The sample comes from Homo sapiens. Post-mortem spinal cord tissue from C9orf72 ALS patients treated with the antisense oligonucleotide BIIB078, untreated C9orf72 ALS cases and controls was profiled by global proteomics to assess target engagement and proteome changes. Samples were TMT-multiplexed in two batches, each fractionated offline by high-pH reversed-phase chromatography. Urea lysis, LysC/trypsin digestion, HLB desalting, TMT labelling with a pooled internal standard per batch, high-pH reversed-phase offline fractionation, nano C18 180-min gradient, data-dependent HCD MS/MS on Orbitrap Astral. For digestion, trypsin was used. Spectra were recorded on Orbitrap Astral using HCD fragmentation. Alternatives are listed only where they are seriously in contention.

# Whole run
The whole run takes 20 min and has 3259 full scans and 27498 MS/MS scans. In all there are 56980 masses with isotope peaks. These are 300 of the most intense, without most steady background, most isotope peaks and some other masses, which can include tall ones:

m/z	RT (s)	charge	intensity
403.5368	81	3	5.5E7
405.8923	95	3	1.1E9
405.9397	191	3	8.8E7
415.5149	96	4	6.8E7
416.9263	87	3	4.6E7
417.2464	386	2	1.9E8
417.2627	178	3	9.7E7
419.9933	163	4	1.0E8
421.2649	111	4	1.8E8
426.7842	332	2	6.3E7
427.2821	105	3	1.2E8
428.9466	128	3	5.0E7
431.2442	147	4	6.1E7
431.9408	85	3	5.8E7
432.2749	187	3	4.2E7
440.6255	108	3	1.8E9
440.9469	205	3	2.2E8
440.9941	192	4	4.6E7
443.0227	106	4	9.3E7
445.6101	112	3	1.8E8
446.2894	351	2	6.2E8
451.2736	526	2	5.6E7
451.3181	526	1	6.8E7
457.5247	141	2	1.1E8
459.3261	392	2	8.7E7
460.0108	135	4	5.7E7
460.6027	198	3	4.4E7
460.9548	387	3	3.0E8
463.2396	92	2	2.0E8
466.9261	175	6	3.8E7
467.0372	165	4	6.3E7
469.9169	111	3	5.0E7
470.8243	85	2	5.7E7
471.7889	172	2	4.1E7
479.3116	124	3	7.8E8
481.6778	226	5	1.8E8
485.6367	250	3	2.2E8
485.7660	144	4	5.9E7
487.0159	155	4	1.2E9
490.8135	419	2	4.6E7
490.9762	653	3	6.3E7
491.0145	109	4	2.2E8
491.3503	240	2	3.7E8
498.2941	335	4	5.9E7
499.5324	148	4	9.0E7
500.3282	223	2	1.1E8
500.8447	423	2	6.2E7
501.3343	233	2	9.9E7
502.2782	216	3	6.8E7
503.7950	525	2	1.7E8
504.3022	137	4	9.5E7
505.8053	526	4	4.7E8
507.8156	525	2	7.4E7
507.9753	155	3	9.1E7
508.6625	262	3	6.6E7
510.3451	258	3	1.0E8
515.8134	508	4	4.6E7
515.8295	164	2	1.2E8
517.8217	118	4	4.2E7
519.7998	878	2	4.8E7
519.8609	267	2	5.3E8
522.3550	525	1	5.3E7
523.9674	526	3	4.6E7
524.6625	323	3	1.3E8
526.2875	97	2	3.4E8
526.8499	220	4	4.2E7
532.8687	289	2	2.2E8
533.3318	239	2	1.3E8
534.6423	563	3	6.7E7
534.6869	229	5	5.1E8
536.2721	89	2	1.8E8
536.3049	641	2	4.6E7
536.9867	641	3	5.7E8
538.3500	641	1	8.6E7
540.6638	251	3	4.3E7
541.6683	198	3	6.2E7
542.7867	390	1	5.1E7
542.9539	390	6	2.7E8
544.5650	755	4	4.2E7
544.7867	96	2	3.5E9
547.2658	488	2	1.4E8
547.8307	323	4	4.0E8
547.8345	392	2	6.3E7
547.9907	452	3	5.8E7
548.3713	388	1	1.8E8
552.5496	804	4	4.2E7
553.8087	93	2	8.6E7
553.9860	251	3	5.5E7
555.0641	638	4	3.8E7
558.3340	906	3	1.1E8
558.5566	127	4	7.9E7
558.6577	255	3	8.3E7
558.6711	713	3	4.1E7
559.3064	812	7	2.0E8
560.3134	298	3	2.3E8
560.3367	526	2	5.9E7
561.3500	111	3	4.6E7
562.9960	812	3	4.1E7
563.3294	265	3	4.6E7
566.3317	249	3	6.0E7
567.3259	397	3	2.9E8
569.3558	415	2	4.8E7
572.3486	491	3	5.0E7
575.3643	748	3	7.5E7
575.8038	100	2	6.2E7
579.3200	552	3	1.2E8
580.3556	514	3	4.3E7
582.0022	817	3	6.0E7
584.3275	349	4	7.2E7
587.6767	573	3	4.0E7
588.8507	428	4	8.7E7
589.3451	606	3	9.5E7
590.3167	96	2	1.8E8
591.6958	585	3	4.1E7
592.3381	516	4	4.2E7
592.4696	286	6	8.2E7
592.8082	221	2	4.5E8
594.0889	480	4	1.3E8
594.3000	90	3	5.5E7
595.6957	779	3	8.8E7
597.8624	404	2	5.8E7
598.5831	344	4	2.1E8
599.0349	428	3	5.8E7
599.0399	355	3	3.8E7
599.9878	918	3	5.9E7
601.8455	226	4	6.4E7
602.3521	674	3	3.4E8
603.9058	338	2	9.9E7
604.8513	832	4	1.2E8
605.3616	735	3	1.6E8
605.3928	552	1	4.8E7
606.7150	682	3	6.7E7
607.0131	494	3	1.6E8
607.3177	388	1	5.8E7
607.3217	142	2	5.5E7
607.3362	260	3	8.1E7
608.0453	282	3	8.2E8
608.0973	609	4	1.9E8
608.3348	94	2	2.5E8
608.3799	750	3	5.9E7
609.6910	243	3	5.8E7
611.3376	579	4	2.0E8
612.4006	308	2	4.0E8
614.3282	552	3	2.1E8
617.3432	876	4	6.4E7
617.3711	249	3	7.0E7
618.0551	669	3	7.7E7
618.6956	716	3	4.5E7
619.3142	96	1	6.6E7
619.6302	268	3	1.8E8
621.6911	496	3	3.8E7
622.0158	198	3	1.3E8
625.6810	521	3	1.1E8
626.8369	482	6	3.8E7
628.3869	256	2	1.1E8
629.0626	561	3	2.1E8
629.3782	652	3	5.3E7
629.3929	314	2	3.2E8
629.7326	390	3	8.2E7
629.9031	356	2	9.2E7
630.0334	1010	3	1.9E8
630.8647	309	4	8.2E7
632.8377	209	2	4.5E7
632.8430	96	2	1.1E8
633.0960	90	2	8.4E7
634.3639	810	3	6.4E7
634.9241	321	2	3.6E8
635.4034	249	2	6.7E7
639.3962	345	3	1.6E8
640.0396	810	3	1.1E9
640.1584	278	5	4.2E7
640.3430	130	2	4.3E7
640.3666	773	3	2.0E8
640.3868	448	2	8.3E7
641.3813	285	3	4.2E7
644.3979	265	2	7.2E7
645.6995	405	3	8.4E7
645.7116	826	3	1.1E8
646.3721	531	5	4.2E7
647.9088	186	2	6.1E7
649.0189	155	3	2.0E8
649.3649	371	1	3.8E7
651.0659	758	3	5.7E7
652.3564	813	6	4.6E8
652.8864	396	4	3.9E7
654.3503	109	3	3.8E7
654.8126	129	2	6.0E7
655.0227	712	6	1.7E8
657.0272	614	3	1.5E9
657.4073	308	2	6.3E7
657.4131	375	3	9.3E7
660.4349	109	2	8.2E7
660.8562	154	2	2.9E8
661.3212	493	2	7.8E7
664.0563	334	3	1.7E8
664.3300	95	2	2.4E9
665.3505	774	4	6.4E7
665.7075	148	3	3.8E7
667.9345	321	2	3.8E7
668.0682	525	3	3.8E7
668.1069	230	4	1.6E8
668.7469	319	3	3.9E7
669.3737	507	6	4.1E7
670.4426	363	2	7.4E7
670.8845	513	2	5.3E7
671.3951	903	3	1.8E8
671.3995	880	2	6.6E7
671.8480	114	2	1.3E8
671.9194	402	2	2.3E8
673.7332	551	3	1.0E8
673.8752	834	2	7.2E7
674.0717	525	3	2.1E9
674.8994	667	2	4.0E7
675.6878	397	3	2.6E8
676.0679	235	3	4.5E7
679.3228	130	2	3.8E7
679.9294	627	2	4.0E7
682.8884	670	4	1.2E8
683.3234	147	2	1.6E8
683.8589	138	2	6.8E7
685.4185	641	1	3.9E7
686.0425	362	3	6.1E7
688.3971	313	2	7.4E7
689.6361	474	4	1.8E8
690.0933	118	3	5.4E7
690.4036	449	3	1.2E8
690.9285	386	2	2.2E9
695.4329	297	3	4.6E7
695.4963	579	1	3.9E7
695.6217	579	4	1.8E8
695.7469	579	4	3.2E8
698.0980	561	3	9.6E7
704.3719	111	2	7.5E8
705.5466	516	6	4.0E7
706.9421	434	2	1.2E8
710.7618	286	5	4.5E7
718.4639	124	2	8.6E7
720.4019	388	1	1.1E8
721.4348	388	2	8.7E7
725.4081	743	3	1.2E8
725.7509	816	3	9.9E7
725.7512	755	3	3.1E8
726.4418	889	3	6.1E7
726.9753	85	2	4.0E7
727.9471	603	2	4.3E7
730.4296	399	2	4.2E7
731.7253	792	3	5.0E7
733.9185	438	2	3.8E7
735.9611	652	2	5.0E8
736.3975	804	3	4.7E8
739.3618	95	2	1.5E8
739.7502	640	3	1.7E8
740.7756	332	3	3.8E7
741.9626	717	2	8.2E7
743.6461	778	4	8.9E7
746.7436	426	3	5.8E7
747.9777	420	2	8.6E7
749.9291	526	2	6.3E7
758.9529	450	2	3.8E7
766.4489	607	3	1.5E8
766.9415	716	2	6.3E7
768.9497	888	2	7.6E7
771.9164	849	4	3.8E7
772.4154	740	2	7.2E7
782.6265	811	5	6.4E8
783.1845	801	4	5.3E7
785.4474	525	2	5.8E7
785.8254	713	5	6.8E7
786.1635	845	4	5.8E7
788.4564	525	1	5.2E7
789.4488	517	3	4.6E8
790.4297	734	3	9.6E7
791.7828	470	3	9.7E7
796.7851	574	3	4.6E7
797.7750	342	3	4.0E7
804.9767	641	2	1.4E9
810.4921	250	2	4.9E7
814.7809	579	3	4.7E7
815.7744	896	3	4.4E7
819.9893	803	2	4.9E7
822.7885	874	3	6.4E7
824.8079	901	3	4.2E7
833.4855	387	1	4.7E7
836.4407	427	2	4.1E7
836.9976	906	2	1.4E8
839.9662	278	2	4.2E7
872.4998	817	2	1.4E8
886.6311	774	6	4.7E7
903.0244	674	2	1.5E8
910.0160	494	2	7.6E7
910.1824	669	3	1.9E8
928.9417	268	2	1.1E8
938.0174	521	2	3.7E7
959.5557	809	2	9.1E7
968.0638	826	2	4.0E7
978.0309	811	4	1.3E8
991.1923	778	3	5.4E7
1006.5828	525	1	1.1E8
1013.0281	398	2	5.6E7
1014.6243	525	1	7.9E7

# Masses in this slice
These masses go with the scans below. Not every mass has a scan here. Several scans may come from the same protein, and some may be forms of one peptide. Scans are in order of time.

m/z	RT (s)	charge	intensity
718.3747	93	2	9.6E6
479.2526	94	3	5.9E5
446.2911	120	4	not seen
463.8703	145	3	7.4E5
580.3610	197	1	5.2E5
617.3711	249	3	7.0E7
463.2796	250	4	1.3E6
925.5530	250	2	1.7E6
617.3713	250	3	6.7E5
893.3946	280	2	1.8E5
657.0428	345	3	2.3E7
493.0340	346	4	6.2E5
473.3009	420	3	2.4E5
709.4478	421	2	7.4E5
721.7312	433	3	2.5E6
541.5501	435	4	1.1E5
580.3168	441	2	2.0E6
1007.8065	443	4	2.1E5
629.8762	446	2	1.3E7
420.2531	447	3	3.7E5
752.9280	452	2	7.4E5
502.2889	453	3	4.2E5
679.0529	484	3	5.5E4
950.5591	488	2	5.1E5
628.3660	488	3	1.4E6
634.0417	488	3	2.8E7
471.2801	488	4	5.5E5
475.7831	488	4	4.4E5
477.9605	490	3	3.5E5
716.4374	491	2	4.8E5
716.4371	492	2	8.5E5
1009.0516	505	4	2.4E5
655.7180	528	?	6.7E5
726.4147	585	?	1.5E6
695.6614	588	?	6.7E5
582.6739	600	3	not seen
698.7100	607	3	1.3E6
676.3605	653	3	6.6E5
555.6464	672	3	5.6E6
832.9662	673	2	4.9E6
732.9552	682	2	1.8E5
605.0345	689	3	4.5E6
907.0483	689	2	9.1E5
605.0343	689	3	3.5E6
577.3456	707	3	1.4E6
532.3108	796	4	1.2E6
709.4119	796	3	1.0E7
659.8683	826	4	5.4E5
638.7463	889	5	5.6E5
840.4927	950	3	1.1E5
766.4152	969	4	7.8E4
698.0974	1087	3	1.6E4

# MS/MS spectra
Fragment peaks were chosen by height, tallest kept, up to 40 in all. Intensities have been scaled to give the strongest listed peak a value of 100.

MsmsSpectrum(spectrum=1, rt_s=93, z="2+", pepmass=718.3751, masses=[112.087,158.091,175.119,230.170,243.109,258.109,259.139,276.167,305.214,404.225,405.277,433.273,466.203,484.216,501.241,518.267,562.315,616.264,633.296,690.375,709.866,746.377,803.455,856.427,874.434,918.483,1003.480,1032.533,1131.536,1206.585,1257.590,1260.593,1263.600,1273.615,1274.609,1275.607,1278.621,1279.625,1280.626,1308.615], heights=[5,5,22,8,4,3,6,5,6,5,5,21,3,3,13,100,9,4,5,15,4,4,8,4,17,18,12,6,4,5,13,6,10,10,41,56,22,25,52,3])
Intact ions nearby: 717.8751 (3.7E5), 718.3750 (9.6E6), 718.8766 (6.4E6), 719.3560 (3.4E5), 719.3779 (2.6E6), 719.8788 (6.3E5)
ID: (+304.21)-QEQIDNQTR
Est. probability: 99%
Peak assignments:
175.119  y1
276.167  y2
404.225  y3
518.267  y4
633.296  y5
746.377  y6
874.434  y7
1003.480  y8
433.273  b1
562.315  b2
690.375  b3
803.455  b4
918.483  b5
1032.533  b6
158.091  y1-17
259.139  y2-17
501.241  y4-17
616.264  y5-17
856.427  y7-18
405.277  a1
709.866  prec-17^2
243.109  int. NQ
258.109  int. EQ
112.087  imm R-17
305.214  cleaved tag

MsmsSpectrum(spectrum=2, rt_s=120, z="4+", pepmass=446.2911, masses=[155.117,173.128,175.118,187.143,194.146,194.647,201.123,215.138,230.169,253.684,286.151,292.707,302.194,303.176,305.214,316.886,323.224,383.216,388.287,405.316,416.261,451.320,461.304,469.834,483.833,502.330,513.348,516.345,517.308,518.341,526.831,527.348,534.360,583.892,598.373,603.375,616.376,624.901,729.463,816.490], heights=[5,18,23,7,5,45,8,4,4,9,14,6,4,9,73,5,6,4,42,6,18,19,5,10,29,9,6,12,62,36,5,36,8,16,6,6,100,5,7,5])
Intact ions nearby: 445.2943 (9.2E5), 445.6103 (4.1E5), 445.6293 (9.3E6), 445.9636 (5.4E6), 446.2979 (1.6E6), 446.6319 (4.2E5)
ID: K(+304.21)TK(+304.21)SIVTLQR
Est. probability: 65%
Other contenders: (+304.21)-KTK(+304.21)SIVTLQR - 35%
The fragments leave the site open.
Peak assignments for the leading candidate:
175.118  y1
303.176  y2
416.261  y3
517.308  y4
616.376  y5
729.463  y6
816.490  y7
624.901  y8^2
534.360  b2
483.833  b3^2
527.348  b4^2
583.892  b5^2
286.151  y2-17
516.345  b2-18
518.341  b4-18^2
405.316  a1
173.128  int. SI-28
187.143  int. TL-28
201.123  int. SI
215.138  int. TL
305.214  cleaved tag

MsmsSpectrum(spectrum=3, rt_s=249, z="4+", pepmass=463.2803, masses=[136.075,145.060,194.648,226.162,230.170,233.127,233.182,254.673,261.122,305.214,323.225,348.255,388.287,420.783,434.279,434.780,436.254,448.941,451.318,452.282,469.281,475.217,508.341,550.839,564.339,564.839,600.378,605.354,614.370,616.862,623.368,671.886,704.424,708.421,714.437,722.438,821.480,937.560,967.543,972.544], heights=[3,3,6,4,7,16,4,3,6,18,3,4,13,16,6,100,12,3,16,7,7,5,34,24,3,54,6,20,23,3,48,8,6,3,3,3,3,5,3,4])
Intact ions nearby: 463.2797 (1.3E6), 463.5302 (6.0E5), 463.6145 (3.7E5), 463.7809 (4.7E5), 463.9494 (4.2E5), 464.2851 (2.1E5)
ID: (+304.21)-MK(+304.21)PYVDGK(+304.21)
Est. probability: 99%
Peak assignments:
451.318  y1
226.162  y1^2
508.341  y2
254.673  y2^2
623.368  y3
722.438  y4
436.254  b1
434.780  b2^2
564.839  b4^2
614.370  b5^2
671.886  b6^2
605.354  y3-18
704.424  y4-18
233.127  int. PY-28
261.122  int. PY
475.217  int. PYVD
136.075  imm Y
305.214  cleaved tag

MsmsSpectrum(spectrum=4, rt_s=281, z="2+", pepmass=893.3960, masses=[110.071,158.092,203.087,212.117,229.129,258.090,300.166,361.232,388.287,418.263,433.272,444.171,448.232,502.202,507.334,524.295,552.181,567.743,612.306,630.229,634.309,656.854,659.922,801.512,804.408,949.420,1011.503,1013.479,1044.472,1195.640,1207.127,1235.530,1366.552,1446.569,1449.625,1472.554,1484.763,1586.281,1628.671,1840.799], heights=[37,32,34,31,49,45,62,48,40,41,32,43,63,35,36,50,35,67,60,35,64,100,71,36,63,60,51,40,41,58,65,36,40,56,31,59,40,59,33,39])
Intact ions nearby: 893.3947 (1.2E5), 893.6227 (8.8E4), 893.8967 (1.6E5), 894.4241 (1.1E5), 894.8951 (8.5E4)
ID: (+304.21)-DC(+57.02)EQAEN(+0.98)WMAAR
Est. probability: 65%
Other contenders: something else - 35%
Peak assignments:
448.232  y4
634.309  y5
949.420  y8
1366.552  y11
158.092  y1-17
229.129  y2-17
300.166  y3-17

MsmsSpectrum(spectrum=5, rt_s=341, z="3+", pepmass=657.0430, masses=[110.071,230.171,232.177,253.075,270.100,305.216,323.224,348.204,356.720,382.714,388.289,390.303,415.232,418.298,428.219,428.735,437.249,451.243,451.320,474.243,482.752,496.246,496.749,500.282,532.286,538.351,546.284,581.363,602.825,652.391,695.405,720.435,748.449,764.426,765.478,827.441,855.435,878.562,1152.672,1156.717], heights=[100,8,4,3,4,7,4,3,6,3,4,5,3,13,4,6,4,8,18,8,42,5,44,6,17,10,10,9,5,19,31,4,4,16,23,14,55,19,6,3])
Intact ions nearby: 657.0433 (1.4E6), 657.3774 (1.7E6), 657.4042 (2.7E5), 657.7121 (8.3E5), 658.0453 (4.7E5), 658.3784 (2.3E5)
ID: (+304.21)-IYNC(+57.02)HVLLNSK(+304.21)
Est. probability: 99%
Peak assignments:
451.320  y1
538.351  y2
652.391  y3
765.478  y4
878.562  y5
418.298  b1
581.363  b2
695.405  b3
855.435  b4
496.749  b5^2
546.284  b6^2
602.825  b7^2
748.449  y4-17
390.303  a1
827.441  a4
110.071  imm H
305.216  cleaved tag

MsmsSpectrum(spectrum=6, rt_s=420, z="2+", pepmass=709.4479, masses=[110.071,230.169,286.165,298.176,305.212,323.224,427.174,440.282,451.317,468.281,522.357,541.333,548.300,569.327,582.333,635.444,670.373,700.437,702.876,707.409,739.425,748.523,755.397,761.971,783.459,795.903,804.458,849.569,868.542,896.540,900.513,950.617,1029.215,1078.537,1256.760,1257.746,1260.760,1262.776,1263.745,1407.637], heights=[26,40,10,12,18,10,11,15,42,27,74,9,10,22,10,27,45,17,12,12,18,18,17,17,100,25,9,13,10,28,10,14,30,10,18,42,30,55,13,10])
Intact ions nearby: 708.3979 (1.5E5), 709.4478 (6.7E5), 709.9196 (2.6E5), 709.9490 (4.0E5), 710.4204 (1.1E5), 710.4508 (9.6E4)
ID: (+304.21)-YTTLIAK(+304.21)
Est. probability: 99%
Peak assignments:
451.317  y1
522.357  y2
635.444  y3
748.523  y4
849.569  y5
950.617  y6
468.281  b1
569.327  b2
670.373  b3
783.459  b4
896.540  b5
440.282  a1
541.333  a2
868.542  a5
700.437  prec-18^2
305.212  cleaved tag

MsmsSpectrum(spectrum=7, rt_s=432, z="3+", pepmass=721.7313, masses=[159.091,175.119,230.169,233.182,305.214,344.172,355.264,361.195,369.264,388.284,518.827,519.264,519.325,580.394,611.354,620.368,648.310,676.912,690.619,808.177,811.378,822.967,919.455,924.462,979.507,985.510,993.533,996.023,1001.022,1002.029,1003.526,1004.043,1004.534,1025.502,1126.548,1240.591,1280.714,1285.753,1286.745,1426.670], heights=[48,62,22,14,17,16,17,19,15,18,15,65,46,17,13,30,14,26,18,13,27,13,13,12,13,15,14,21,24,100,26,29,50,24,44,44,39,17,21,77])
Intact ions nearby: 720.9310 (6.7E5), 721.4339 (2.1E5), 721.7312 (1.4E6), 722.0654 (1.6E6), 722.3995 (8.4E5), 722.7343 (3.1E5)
ID: (+304.21)-K(+304.21)WNTTLYEGTWR
Est. probability: 99%
Peak assignments:
175.119  y1
361.195  y2
519.264  y4
648.310  y5
811.378  y6
924.462  y7
1025.502  y8
1126.548  y9
1240.591  y10
1426.670  y11
369.264  b1^2
519.325  b3^2
620.368  b5^2
676.912  b6^2
822.967  b8^2
344.172  y2-17
611.354  b5-18^2
159.091  imm W
305.214  cleaved tag

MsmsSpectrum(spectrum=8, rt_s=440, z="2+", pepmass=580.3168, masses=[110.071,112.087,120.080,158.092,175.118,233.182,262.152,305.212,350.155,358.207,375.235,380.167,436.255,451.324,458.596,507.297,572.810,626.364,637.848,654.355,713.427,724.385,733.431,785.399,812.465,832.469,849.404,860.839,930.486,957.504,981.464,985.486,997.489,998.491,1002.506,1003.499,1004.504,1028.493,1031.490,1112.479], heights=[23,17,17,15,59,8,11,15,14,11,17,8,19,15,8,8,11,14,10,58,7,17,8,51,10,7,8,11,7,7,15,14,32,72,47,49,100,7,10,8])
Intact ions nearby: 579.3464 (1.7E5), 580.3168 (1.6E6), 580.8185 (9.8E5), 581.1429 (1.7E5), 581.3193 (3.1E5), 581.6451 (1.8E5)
ID: (+304.21)-MAFMISR
Est. probability: 99%
Peak assignments:
175.118  y1
262.152  y2
375.235  y3
724.385  y6
436.255  b1
507.297  b2
654.355  b3
785.399  b4
158.092  y1-17
358.207  y3-17
626.364  a3
350.155  int. AFM
112.087  imm R-17
120.080  imm F
305.212  cleaved tag

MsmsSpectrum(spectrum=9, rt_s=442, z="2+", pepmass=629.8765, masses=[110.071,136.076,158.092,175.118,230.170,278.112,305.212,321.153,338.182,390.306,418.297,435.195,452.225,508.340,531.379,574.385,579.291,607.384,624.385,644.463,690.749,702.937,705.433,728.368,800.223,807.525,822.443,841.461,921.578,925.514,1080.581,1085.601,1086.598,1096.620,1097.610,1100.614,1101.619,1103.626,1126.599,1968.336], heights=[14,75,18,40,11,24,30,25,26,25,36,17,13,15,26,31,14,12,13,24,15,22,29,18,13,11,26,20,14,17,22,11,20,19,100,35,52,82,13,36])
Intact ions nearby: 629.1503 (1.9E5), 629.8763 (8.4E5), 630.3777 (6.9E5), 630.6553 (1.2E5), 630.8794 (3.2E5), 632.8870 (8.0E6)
ID: (+304.21)-IILYNYR
Est. probability: 99%
Peak assignments:
175.118  y1
338.182  y2
452.225  y3
728.368  y5
841.461  y6
418.297  b1
531.379  b2
644.463  b3
807.525  b4
921.578  b5
158.092  y1-17
321.153  y2-17
435.195  y3-17
390.306  a1
136.076  imm Y
305.212  cleaved tag

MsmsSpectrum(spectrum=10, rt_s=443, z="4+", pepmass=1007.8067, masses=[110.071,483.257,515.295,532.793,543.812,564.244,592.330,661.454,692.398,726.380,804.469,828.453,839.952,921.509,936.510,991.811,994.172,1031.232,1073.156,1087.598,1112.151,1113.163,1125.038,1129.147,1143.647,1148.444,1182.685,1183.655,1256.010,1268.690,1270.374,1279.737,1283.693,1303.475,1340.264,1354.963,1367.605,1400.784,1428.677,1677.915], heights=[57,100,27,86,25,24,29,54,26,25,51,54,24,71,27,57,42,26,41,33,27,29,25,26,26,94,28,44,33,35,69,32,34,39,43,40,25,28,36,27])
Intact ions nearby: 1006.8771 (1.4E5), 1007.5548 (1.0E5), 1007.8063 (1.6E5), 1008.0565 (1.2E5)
ID: (+304.21)-ALSDHHVYLEGTLLK(+304.21)PNM(+15.99)VTPGHAC(+57.02)PIK(+304.21) picked at isotope +1
Est. probability: 80%
Other contenders: (+304.21)-ALSDHHVYLEGTLLK(+304.21)P(+15.99)NMVTPGHAC(+57.02)PIK(+304.21) picked at isotope +1 - 10%
The fragments leave the site open.
Peak assignments for the leading candidate:
661.454  y3
515.295  y6^2
543.812  y7^2
1183.655  y8
592.330  y8^2
1087.598  y14^2
1279.737  y18^2
1400.784  y20^2
828.453  b5
483.257  b6^2
532.793  b7^2
1143.647  b15^2
804.469  y4-17
726.380  b10-18^2
110.071  imm H

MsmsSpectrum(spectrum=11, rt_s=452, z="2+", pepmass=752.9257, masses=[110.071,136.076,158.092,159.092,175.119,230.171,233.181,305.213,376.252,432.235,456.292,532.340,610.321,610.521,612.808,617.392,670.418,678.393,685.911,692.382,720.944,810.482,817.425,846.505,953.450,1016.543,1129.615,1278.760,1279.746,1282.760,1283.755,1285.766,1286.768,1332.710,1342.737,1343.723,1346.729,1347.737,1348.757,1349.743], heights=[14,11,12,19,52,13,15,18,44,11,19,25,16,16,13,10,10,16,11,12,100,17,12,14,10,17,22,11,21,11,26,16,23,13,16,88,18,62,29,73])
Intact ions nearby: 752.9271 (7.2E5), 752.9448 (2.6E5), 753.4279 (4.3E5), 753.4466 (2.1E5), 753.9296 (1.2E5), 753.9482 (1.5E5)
ID: (+304.21)-ALQASALNAWR
Est. probability: 90%
Peak assignments:
175.119  y1
432.235  y3
817.425  y7
1016.543  y9
1129.615  y10
376.252  b1
617.392  b3
846.505  b6
158.092  y1-17
670.418  b4-18
159.092  imm W
305.213  cleaved tag

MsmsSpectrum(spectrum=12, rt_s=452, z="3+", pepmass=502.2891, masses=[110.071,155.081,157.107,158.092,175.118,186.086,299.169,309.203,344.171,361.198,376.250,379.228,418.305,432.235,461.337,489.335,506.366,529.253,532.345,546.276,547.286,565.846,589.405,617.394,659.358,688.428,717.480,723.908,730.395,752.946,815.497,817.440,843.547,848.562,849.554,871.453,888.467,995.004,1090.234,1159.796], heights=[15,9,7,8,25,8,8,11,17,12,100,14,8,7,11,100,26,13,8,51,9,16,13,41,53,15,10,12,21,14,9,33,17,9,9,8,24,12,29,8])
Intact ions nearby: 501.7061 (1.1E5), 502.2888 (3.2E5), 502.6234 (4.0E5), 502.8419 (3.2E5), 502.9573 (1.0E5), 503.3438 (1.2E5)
Same neutral mass as scan 11, at another charge and at about the same time. The peaks in common include that scan's b1, b3, y1, y3 and y7.
ID: (+304.21)-ALQASALNAWR
Est. probability: 99%
Peak assignments:
175.118  y1
361.198  y2
432.235  y3
546.276  y4
659.358  y5
730.395  y6
817.440  y7
888.467  y8
376.250  b1
489.335  b2
617.394  b3
688.428  b4
157.107  y1-18
158.092  y1-17
344.171  y2-17
529.253  y4-17
461.337  a2
589.405  a3
186.086  int. NA
299.169  int. ALN

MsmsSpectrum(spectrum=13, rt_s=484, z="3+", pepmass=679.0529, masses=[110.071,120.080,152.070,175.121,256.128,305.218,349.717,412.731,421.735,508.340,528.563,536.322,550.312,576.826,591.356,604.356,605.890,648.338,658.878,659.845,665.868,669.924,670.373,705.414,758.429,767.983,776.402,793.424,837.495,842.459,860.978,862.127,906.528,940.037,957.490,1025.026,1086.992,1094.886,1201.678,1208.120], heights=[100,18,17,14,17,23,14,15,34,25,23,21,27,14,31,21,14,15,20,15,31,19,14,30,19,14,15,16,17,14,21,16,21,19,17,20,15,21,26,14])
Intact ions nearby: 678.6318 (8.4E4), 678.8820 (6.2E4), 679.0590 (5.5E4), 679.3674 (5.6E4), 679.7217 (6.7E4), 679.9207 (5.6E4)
ID: (+304.21)-ADLTHLLSPQM(+15.99)GK(+304.21)
Est. probability: 90%
Peak assignments:
508.340  y2
665.868  y9^2
604.356  b3
705.414  b4
842.459  b5
421.735  b5^2
412.731  b5-18^2
110.071  imm H

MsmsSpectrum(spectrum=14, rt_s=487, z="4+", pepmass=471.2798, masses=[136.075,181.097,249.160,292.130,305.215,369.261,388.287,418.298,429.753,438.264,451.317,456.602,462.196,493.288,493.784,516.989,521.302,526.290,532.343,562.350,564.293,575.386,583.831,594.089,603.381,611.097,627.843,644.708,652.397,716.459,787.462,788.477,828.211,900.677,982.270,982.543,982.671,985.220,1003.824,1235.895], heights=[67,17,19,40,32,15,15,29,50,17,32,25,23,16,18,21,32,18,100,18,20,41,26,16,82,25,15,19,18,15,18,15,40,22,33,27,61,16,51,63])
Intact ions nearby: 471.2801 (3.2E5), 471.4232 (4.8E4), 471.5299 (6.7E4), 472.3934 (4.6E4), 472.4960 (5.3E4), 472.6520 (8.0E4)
ID: (+304.21)-LNAIYQNNLT(-18.01)K(+304.21)
Est. probability: 85%
Other contenders: something else - 15%
Peak assignments:
451.317  y1
438.264  y5^2
583.831  y7^2
418.298  b1
532.343  b2
603.381  b3
716.459  b4
429.753  y5-17^2
493.288  y6-18^2
493.784  y6-17^2
575.386  a3
292.130  int. YQ
136.075  imm Y
305.215  cleaved tag

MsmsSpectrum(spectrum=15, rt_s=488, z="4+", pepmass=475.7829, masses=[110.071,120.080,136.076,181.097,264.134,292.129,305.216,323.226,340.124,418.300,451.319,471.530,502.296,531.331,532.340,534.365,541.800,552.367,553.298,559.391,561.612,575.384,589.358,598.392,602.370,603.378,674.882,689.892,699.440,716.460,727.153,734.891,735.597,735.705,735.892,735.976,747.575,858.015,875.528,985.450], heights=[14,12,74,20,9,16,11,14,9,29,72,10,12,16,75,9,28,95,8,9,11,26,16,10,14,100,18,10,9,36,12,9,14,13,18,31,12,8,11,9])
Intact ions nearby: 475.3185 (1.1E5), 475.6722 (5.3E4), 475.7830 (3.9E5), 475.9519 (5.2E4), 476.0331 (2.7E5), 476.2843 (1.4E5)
Compared with scan 14, this peptide measures about 18.01 Da heavier. Shared peaks include scan 14's b1, b2, b3, b4 and y1.
ID: (+304.21)-LNAIYQNNLTK(+304.21)
Est. probability: 99%
Peak assignments:
451.319  y1
552.367  y2
418.300  b1
532.340  b2
603.378  b3
716.460  b4
875.528  y5-18
502.296  y6-18^2
699.440  b4-17
575.384  a3
471.530  prec-17^4
264.134  int. YQ-28
292.129  int. YQ
136.076  imm Y
305.216  cleaved tag

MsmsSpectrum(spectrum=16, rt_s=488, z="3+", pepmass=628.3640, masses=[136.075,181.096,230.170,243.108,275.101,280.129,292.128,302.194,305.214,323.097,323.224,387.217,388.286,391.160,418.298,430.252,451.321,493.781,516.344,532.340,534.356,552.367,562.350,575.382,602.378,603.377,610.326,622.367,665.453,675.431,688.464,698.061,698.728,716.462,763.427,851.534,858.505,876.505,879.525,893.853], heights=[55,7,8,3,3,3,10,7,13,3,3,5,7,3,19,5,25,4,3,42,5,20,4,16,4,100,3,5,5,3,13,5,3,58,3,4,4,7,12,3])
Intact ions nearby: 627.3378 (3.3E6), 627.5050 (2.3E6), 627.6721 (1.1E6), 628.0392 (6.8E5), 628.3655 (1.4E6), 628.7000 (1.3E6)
ID: (+304.21)-LNAIYQN(-17.03)NLTK(+304.21)
Est. probability: 35%
Other contenders: (+304.21)-LNAIYQNN(-17.03)LTK(+304.21) - 30%; (+304.21)-LNAIYQ(-17.03)NNLTK(+304.21) - 5%; something else - 30%
The fragments leave the site open.
Peak assignments for the leading candidate:
451.321  y1
552.367  y2
665.453  y3
876.505  y5
418.298  b1
532.340  b2
603.377  b3
716.462  b4
879.525  b5
534.356  y2-18
858.505  y5-18
493.781  y6-18^2
575.382  a3
688.464  a4
851.534  a5
622.367  prec-18^3
292.128  int. YQ
136.075  imm Y
305.214  cleaved tag

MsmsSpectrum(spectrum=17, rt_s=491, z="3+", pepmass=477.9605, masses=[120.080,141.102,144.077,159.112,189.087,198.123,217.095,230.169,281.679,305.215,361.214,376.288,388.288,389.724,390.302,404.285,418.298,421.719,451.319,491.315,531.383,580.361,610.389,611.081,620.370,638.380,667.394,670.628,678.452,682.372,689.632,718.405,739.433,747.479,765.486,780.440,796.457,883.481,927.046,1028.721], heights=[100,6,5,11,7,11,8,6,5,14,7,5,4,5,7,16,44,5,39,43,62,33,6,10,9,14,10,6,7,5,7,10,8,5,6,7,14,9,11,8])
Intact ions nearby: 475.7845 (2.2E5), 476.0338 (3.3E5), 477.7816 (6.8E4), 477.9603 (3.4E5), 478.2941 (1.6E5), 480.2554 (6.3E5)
ID: (+304.21)-LLFSSEK(+304.21)
Est. probability: 99%
Peak assignments:
451.319  y1
580.361  y2
667.394  y3
418.298  b1
531.383  b2
678.452  b3
765.486  b4
281.679  y2-18^2
883.481  y5-18
747.479  b4-18
390.302  a1
120.080  imm F
305.215  cleaved tag

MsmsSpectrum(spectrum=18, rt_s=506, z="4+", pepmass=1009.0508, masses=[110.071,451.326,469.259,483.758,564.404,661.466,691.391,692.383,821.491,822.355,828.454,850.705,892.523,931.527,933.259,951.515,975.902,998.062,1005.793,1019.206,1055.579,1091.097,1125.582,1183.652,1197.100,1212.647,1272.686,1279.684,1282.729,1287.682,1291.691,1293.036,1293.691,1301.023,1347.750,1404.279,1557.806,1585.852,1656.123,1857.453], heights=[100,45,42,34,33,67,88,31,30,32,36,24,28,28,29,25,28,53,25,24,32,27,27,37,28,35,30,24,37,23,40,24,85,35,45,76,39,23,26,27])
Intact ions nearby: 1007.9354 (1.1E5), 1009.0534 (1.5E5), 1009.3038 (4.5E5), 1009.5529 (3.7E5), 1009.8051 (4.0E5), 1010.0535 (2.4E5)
ID: (+304.21)-ALSDHHVYLEGTLLK(+304.21)PNMVTPGHAC(+57.02)PIK(+304.21) plus a sodium ion in place of a proton (+21.982 Da), site not determined
Est. probability: 40%
Other contenders: something else - 60%
Peak assignments:
451.326  y1
564.404  y2
661.466  y3
821.491  y4
892.523  y5
1183.652  y8
692.383  y10^2
691.391  b4
828.454  b5
110.071  imm H

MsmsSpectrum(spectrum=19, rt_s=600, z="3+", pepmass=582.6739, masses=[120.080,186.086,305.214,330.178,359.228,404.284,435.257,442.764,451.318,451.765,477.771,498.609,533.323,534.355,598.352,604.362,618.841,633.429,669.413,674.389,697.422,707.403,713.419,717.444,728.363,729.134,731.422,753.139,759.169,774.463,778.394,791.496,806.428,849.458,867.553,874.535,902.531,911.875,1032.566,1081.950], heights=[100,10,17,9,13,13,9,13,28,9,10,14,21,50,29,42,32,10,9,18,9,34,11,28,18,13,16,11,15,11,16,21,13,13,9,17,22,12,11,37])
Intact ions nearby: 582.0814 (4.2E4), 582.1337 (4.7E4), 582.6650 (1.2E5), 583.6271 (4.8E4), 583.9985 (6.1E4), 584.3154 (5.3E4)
ID: (+304.21)-VEALGQFVM(+15.99)K(+304.21)
Est. probability: 99%
Peak assignments:
451.318  y1
598.352  y2
697.422  y3
404.284  b1
533.323  b2
604.362  b3
717.444  b4
774.463  b5
902.531  b6
534.355  y2-64
1032.566  b7-17
874.535  a6
120.080  imm F
305.214  cleaved tag

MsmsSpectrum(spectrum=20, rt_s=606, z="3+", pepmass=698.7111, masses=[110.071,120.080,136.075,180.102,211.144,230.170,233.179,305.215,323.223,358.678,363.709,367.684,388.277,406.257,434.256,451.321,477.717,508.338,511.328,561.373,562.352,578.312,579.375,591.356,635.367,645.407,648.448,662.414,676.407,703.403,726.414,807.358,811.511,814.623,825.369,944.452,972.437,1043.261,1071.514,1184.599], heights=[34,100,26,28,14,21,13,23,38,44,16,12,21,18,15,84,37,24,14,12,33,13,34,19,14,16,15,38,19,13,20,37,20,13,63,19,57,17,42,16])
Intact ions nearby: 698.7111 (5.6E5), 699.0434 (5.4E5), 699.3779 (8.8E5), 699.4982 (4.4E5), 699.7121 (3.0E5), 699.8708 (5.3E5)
ID: (+304.21)-ESGC(+57.02)SFVLALM(+15.99)QK(+304.21)
Est. probability: 99%
Peak assignments:
451.321  y1
579.375  y2
726.414  y3
363.709  y3^2
434.256  b1
578.312  b3
825.369  b5
972.437  b6
1071.514  b7
1184.599  b8
562.352  y2-17
662.414  y3-64
807.358  b5-18
406.257  a1
944.452  a6
120.080  imm F
305.215  cleaved tag

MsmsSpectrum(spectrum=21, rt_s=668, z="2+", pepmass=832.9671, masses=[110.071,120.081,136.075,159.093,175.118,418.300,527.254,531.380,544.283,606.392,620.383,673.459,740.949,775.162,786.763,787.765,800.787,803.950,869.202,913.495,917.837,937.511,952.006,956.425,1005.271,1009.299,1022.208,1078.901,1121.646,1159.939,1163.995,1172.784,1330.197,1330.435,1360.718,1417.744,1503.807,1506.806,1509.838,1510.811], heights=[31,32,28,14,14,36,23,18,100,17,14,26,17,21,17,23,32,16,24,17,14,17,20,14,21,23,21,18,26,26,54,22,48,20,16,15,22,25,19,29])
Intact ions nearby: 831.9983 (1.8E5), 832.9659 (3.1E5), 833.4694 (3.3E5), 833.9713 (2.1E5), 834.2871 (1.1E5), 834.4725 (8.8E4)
ID: (+304.21)-LLAAFVSDNGPTR
Est. probability: 90%
Peak assignments:
175.118  y1
544.283  y5
418.300  b1
531.380  b2
673.459  b4
1121.646  b8
527.254  y5-17
120.081  imm F

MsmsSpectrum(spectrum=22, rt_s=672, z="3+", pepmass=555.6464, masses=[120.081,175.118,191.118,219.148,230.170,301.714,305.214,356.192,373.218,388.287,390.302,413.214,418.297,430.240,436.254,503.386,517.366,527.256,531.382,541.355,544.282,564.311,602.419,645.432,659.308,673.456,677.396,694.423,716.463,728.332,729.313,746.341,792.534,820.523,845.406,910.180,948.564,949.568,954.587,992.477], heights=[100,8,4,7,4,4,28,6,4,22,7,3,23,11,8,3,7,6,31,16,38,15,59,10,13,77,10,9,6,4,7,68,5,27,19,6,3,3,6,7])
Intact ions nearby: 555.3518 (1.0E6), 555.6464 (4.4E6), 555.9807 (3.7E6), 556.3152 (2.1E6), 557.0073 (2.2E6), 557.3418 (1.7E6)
The same neutral mass as scan 21, in a different charge state and at about the same time. The peaks in common include that scan's b1, b2, b4, y1 and y5.
ID: (+304.21)-LLAAFVSDNGPTR
Est. probability: 99%
Peak assignments:
175.118  y1
373.218  y3
430.240  y4
544.282  y5
659.308  y6
746.341  y7
845.406  y8
992.477  y9
418.297  b1
531.382  b2
602.419  b3
673.456  b4
820.523  b5
356.192  y3-17
413.214  y4-17
527.256  y5-17
728.332  y7-18
729.313  y7-17
390.302  a1
503.386  a2
792.534  a5
120.081  imm F
305.214  cleaved tag

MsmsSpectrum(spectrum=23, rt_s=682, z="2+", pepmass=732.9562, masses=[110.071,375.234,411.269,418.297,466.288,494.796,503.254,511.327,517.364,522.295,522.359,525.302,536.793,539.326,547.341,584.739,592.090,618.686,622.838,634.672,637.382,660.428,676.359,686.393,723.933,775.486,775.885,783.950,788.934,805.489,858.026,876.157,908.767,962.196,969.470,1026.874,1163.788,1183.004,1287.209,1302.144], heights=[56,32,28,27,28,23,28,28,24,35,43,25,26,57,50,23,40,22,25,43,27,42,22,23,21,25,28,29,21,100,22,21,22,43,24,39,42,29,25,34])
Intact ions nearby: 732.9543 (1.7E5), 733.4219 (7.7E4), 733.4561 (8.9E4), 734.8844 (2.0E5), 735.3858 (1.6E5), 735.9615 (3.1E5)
ID: (+304.21)-LEIPWAK(+304.21)
Est. probability: 85%
Other contenders: something else - 15%
Peak assignments:
522.359  y2
805.489  y4
418.297  b1
547.341  b2
660.428  b3

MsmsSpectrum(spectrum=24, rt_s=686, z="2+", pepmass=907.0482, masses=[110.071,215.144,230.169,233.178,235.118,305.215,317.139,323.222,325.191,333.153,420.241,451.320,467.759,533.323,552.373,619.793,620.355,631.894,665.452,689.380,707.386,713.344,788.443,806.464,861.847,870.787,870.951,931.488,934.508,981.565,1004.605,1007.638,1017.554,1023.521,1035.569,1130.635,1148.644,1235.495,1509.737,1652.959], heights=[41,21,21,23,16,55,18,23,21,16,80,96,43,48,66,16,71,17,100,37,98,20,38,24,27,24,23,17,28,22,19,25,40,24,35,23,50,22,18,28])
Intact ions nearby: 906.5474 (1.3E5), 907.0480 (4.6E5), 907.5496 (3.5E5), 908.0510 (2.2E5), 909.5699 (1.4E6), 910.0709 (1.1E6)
ID: (+304.21)-DLSSVQTLLTK(+304.21)
Est. probability: 99%
Peak assignments:
451.320  y1
552.373  y2
665.452  y3
1007.638  y6
420.241  b1
533.323  b2
620.355  b3
707.386  b4
806.464  b5
934.508  b6
1035.569  b7
1148.644  b8
631.894  y9-18^2
689.380  b4-18
788.443  b5-18
1017.554  b7-18
1130.635  b8-18
305.215  cleaved tag

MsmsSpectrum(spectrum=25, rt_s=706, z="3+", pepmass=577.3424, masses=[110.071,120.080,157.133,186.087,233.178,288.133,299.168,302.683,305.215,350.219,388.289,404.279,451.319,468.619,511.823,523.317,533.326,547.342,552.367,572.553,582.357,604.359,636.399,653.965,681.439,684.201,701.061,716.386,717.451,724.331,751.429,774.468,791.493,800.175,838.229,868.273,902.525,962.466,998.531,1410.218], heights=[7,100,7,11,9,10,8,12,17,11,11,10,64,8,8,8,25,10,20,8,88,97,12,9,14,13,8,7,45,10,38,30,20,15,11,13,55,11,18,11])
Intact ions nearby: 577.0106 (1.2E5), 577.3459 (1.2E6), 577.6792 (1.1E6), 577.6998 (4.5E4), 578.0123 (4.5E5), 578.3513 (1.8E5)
Compared with scan 19, the neutral mass is about 15.99 Da lighter. Shared peaks include scan 19's b1, b2, b3, b4, b5, b6 and y1. Shifted by that mass: scan 19's y2 to 582.357, y3 to 681.439.
ID: (+304.21)-VEALGQFVMK(+304.21)
Est. probability: 99%
Peak assignments:
451.319  y1
582.357  y2
681.439  y3
404.279  b1
533.326  b2
604.359  b3
717.451  b4
774.468  b5
902.525  b6
186.087  int. GQ
299.168  int. LGQ
120.080  imm F
305.215  cleaved tag

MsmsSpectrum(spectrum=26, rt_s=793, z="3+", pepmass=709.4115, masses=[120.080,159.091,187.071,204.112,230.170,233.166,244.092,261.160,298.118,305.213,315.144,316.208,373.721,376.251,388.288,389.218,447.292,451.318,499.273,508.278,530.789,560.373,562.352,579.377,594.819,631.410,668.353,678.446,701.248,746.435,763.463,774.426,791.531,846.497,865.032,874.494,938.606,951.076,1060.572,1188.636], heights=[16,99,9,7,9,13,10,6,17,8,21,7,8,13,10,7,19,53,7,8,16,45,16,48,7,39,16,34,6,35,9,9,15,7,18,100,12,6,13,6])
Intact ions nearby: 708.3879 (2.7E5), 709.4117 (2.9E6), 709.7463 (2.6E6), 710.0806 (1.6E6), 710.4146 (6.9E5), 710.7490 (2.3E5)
ID: (+304.21)-AALADQWQFLVQK(+304.21)
Est. probability: 99%
Peak assignments:
451.318  y1
579.377  y2
678.446  y3
791.531  y4
938.606  y5
376.251  b1
447.292  b2
560.373  b3
631.410  b4
746.435  b5
874.494  b6
1060.572  b7
1188.636  b8
562.352  y2-17
846.497  a6
187.071  int. AD
233.166  int. FL-28
244.092  int. DQ
261.160  int. FL
315.144  int. QW
389.218  int. QFL
120.080  imm F
159.091  imm W
305.213  cleaved tag

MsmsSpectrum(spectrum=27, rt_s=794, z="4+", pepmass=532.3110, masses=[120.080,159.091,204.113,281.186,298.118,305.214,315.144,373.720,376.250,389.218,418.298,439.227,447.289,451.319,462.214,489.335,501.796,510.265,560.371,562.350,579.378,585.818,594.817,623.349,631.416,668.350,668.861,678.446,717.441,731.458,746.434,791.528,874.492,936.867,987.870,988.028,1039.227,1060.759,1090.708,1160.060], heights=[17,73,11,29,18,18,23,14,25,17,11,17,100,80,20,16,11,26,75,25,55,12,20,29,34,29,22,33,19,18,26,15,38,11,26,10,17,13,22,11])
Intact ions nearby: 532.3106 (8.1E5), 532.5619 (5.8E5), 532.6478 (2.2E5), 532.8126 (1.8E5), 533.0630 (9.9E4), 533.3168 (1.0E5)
Same neutral mass as scan 26, in a different charge state and at about the same time. Recurring here: scan 26's b2, b3, b5, b6, y1, y2, y3 and y4.
ID: (+304.21)-AALADQWQFLVQK(+304.21)
Est. probability: 99%
Peak assignments:
451.319  y1
579.378  y2
678.446  y3
791.528  y4
376.250  b1
447.289  b2
560.371  b3
746.434  b5
874.492  b6
562.350  y2-17
315.144  int. QW
389.218  int. QFL
462.214  int. WQF
120.080  imm F
159.091  imm W
305.214  cleaved tag

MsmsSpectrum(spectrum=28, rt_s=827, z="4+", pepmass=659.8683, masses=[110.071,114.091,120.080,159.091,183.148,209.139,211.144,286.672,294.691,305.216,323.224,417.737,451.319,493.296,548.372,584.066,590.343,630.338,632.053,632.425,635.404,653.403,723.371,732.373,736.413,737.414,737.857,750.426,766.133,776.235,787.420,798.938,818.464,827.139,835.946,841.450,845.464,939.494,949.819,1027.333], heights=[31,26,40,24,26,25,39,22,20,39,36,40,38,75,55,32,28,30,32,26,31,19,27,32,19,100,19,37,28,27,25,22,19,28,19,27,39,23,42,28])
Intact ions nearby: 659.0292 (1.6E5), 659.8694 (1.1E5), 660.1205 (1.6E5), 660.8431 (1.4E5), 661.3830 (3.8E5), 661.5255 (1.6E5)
ID: (+304.21)-TSPFPILLSFENHVDSPK(+304.21)
Est. probability: 99%
Peak assignments:
451.319  y1
548.372  y2
635.404  y3
750.426  y4
732.373  y10^2
845.464  y12^2
493.296  b2
590.343  b3
737.414  b4
723.371  y10-18^2
183.148  int. PI-28
211.144  int. PI
110.071  imm H
120.080  imm F
305.216  cleaved tag

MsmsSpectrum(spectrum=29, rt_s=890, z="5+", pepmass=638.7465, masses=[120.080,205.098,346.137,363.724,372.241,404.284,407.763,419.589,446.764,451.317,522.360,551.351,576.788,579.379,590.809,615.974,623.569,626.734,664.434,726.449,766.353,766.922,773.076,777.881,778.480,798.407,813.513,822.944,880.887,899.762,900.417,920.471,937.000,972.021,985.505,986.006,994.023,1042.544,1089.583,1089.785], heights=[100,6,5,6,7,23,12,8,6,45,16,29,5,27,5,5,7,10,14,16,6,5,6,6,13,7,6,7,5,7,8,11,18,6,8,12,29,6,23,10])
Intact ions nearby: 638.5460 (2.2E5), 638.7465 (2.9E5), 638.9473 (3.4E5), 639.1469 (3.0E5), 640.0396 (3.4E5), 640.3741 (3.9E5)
ID: (+304.21)-VFLNNLC(+57.02)PRPEIDNIFSEFGAK(+304.21) picked at isotope +1
Est. probability: 99%
Peak assignments:
451.317  y1
522.360  y2
579.379  y3
726.449  y4
363.724  y4^2
1089.583  y7
404.284  b1
551.351  b2
664.434  b3
778.480  b4
822.944  b11^2
937.000  b13^2
994.023  b14^2
985.505  b14-17^2
205.098  int. FG
120.080  imm F
986.006  b14-17^2 isotope

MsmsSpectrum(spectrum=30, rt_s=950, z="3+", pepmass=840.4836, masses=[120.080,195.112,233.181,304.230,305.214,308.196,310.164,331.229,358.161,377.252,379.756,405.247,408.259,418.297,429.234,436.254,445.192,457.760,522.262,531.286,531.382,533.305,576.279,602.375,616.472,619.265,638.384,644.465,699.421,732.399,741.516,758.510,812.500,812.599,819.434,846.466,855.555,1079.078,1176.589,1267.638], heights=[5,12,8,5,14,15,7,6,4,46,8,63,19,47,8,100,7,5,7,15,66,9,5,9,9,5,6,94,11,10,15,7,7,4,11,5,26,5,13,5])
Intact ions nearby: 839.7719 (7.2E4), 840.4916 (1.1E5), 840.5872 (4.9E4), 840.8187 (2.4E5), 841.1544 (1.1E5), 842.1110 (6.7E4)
ID: (+304.21)-GC(+57.02)PLSLEDLLYVPPPLK(+304.21)
Est. probability: 90%
Peak assignments:
331.229  y3^2
758.510  y4
379.756  y4^2
855.555  y5
522.262  b2
732.399  b4
819.434  b5
1176.589  b8
305.214  cleaved tag

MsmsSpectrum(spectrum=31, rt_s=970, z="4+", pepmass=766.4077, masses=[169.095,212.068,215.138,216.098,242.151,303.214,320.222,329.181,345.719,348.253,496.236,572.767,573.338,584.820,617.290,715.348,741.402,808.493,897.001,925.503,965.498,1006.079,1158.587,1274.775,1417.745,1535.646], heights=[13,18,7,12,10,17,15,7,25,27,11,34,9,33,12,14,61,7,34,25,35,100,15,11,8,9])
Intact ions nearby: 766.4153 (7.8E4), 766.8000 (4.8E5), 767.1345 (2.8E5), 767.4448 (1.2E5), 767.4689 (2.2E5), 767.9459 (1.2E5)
ID: no peptide assigned

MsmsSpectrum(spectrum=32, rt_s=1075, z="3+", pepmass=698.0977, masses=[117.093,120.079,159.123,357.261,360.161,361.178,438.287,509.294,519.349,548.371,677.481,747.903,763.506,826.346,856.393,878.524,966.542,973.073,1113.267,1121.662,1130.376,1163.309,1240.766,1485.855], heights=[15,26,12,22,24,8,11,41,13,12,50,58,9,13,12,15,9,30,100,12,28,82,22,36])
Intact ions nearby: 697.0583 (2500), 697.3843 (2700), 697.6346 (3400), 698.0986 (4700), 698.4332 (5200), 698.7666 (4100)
ID: no peptide assigned

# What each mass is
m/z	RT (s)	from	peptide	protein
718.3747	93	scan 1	(+304.21)-QEQIDNQTR	SPTAN1
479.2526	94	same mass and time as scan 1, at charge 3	(+304.21)-QEQIDNQTR	SPTAN1
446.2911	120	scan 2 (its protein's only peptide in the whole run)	K(+304.21)TK(+304.21)SIVTLQR (site uncertain)	PMP2 (rests on one peptide)
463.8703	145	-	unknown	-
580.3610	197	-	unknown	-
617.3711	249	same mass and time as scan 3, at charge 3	(+304.21)-MK(+304.21)PYVDGK(+304.21)	SPTAN1
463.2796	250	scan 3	(+304.21)-MK(+304.21)PYVDGK(+304.21)	SPTAN1
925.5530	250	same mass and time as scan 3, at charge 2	(+304.21)-MK(+304.21)PYVDGK(+304.21)	SPTAN1
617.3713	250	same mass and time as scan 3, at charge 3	(+304.21)-MK(+304.21)PYVDGK(+304.21)	SPTAN1
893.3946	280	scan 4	(+304.21)-DC(+57.02)EQAEN(+0.98)WMAAR (uncertain)	SPTAN1, if the peptide is right
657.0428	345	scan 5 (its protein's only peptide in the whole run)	(+304.21)-IYNC(+57.02)HVLLNSK(+304.21)	NIT1 (rests on one peptide)
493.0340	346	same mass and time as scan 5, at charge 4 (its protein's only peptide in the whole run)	(+304.21)-IYNC(+57.02)HVLLNSK(+304.21)	NIT1 (rests on one peptide)
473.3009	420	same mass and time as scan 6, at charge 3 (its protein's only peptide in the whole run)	(+304.21)-YTTLIAK(+304.21)	TES (rests on one peptide)
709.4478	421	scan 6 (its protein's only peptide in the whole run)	(+304.21)-YTTLIAK(+304.21)	TES (rests on one peptide)
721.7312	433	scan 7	(+304.21)-K(+304.21)WNTTLYEGTWR	CAPN1
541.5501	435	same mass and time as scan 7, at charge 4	(+304.21)-K(+304.21)WNTTLYEGTWR	CAPN1
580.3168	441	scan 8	(+304.21)-MAFMISR	SPTAN1
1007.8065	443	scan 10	(+304.21)-ALSDHHVYLEGTLLK(+304.21)PNM(+15.99)VTPGHAC(+57.02)PIK(+304.21) picked at isotope +1 (site uncertain)	ALDOC
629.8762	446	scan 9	(+304.21)-IILYNYR	GSN
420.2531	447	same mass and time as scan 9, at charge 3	(+304.21)-IILYNYR	GSN
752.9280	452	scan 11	(+304.21)-ALQASALNAWR	ALDOC
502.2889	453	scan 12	(+304.21)-ALQASALNAWR	ALDOC
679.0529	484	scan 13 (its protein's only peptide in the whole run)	(+304.21)-ADLTHLLSPQM(+15.99)GK(+304.21)	XPO4 (rests on one peptide)
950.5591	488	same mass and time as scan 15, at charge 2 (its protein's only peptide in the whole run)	(+304.21)-LNAIYQNNLTK(+304.21)	GSR (rests on one peptide)
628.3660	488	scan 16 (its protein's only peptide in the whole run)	(+304.21)-LNAIYQN(-17.03)NLTK(+304.21) (only a guess)	GSR, if the peptide is right (rests on one peptide)
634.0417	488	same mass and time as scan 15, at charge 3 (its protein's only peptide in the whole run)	(+304.21)-LNAIYQNNLTK(+304.21)	GSR (rests on one peptide)
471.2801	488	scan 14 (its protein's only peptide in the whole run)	(+304.21)-LNAIYQNNLT(-18.01)K(+304.21)	GSR (rests on one peptide)
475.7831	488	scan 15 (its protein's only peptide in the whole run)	(+304.21)-LNAIYQNNLTK(+304.21)	GSR (rests on one peptide)
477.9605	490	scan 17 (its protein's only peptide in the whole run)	(+304.21)-LLFSSEK(+304.21)	MINDY3 (rests on one peptide)
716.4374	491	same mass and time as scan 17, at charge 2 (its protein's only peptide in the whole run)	(+304.21)-LLFSSEK(+304.21)	MINDY3 (rests on one peptide)
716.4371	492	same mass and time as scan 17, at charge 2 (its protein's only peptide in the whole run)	(+304.21)-LLFSSEK(+304.21)	MINDY3 (rests on one peptide)
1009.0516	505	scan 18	(+304.21)-ALSDHHVYLEGTLLK(+304.21)PNMVTPGHAC(+57.02)PIK(+304.21) with a sodium ion in place of a proton (+21.982 Da) (unlocalised) (only a guess)	ALDOC, if the peptide is right
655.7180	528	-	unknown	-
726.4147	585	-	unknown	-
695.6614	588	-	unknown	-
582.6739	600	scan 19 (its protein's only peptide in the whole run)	(+304.21)-VEALGQFVM(+15.99)K(+304.21)	GNB5 (rests on one peptide)
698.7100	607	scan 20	(+304.21)-ESGC(+57.02)SFVLALM(+15.99)QK(+304.21)	CAPN1
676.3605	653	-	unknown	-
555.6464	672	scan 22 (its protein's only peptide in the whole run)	(+304.21)-LLAAFVSDNGPTR	CARNS1 (rests on one peptide)
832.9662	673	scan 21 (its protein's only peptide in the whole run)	(+304.21)-LLAAFVSDNGPTR	CARNS1 (rests on one peptide)
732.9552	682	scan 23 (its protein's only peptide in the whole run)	(+304.21)-LEIPWAK(+304.21)	ZFYVE16 (rests on one peptide)
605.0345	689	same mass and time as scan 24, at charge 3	(+304.21)-DLSSVQTLLTK(+304.21)	SPTAN1
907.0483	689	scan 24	(+304.21)-DLSSVQTLLTK(+304.21)	SPTAN1
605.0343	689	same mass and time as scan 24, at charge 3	(+304.21)-DLSSVQTLLTK(+304.21)	SPTAN1
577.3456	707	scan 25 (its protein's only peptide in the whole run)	(+304.21)-VEALGQFVMK(+304.21)	GNB5 (rests on one peptide)
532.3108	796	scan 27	(+304.21)-AALADQWQFLVQK(+304.21)	SPTAN1
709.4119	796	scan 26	(+304.21)-AALADQWQFLVQK(+304.21)	SPTAN1
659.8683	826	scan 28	(+304.21)-TSPFPILLSFENHVDSPK(+304.21)	PLCB1
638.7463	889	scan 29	(+304.21)-VFLNNLC(+57.02)PRPEIDNIFSEFGAK(+304.21) picked at isotope +1	PLCB1
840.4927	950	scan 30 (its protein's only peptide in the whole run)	(+304.21)-GC(+57.02)PLSLEDLLYVPPPLK(+304.21)	CAMSAP3 (rests on one peptide)
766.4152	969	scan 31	unknown	-
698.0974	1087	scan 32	unknown	-

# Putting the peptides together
- Scans 1, 3, 8, 24, 26 and 27: 5 peptides of Spectrin alpha chain, non-erythrocytic 1 (SPTAN1, Q13813). These scans cover residues 1046-1054, 1634-1646, 2007-2017, 2392-2398 and 2445-2452 of its 2472 residues. Scan 4 may belong here too.
- Scans 7 and 20: 2 peptides of Calpain-1 catalytic subunit (CAPN1, P07384). These scans cover residues 365-376 and 414-426 of its 714 residues.
- Scans 10, 11 and 12: 2 peptides of Fructose-bisphosphate aldolase C (ALDOC, P09972). These scans cover residues 216-243 and 305-315 of its 364 residues. Scan 18 may belong here too.
- Scans 28 and 29: 2 peptides of 1-phosphatidylinositol 4,5-bisphosphate phosphodiesterase beta-1 (PLCB1, Q9NQ66). These scans cover residues 214-235 and 402-419 of its 1216 residues.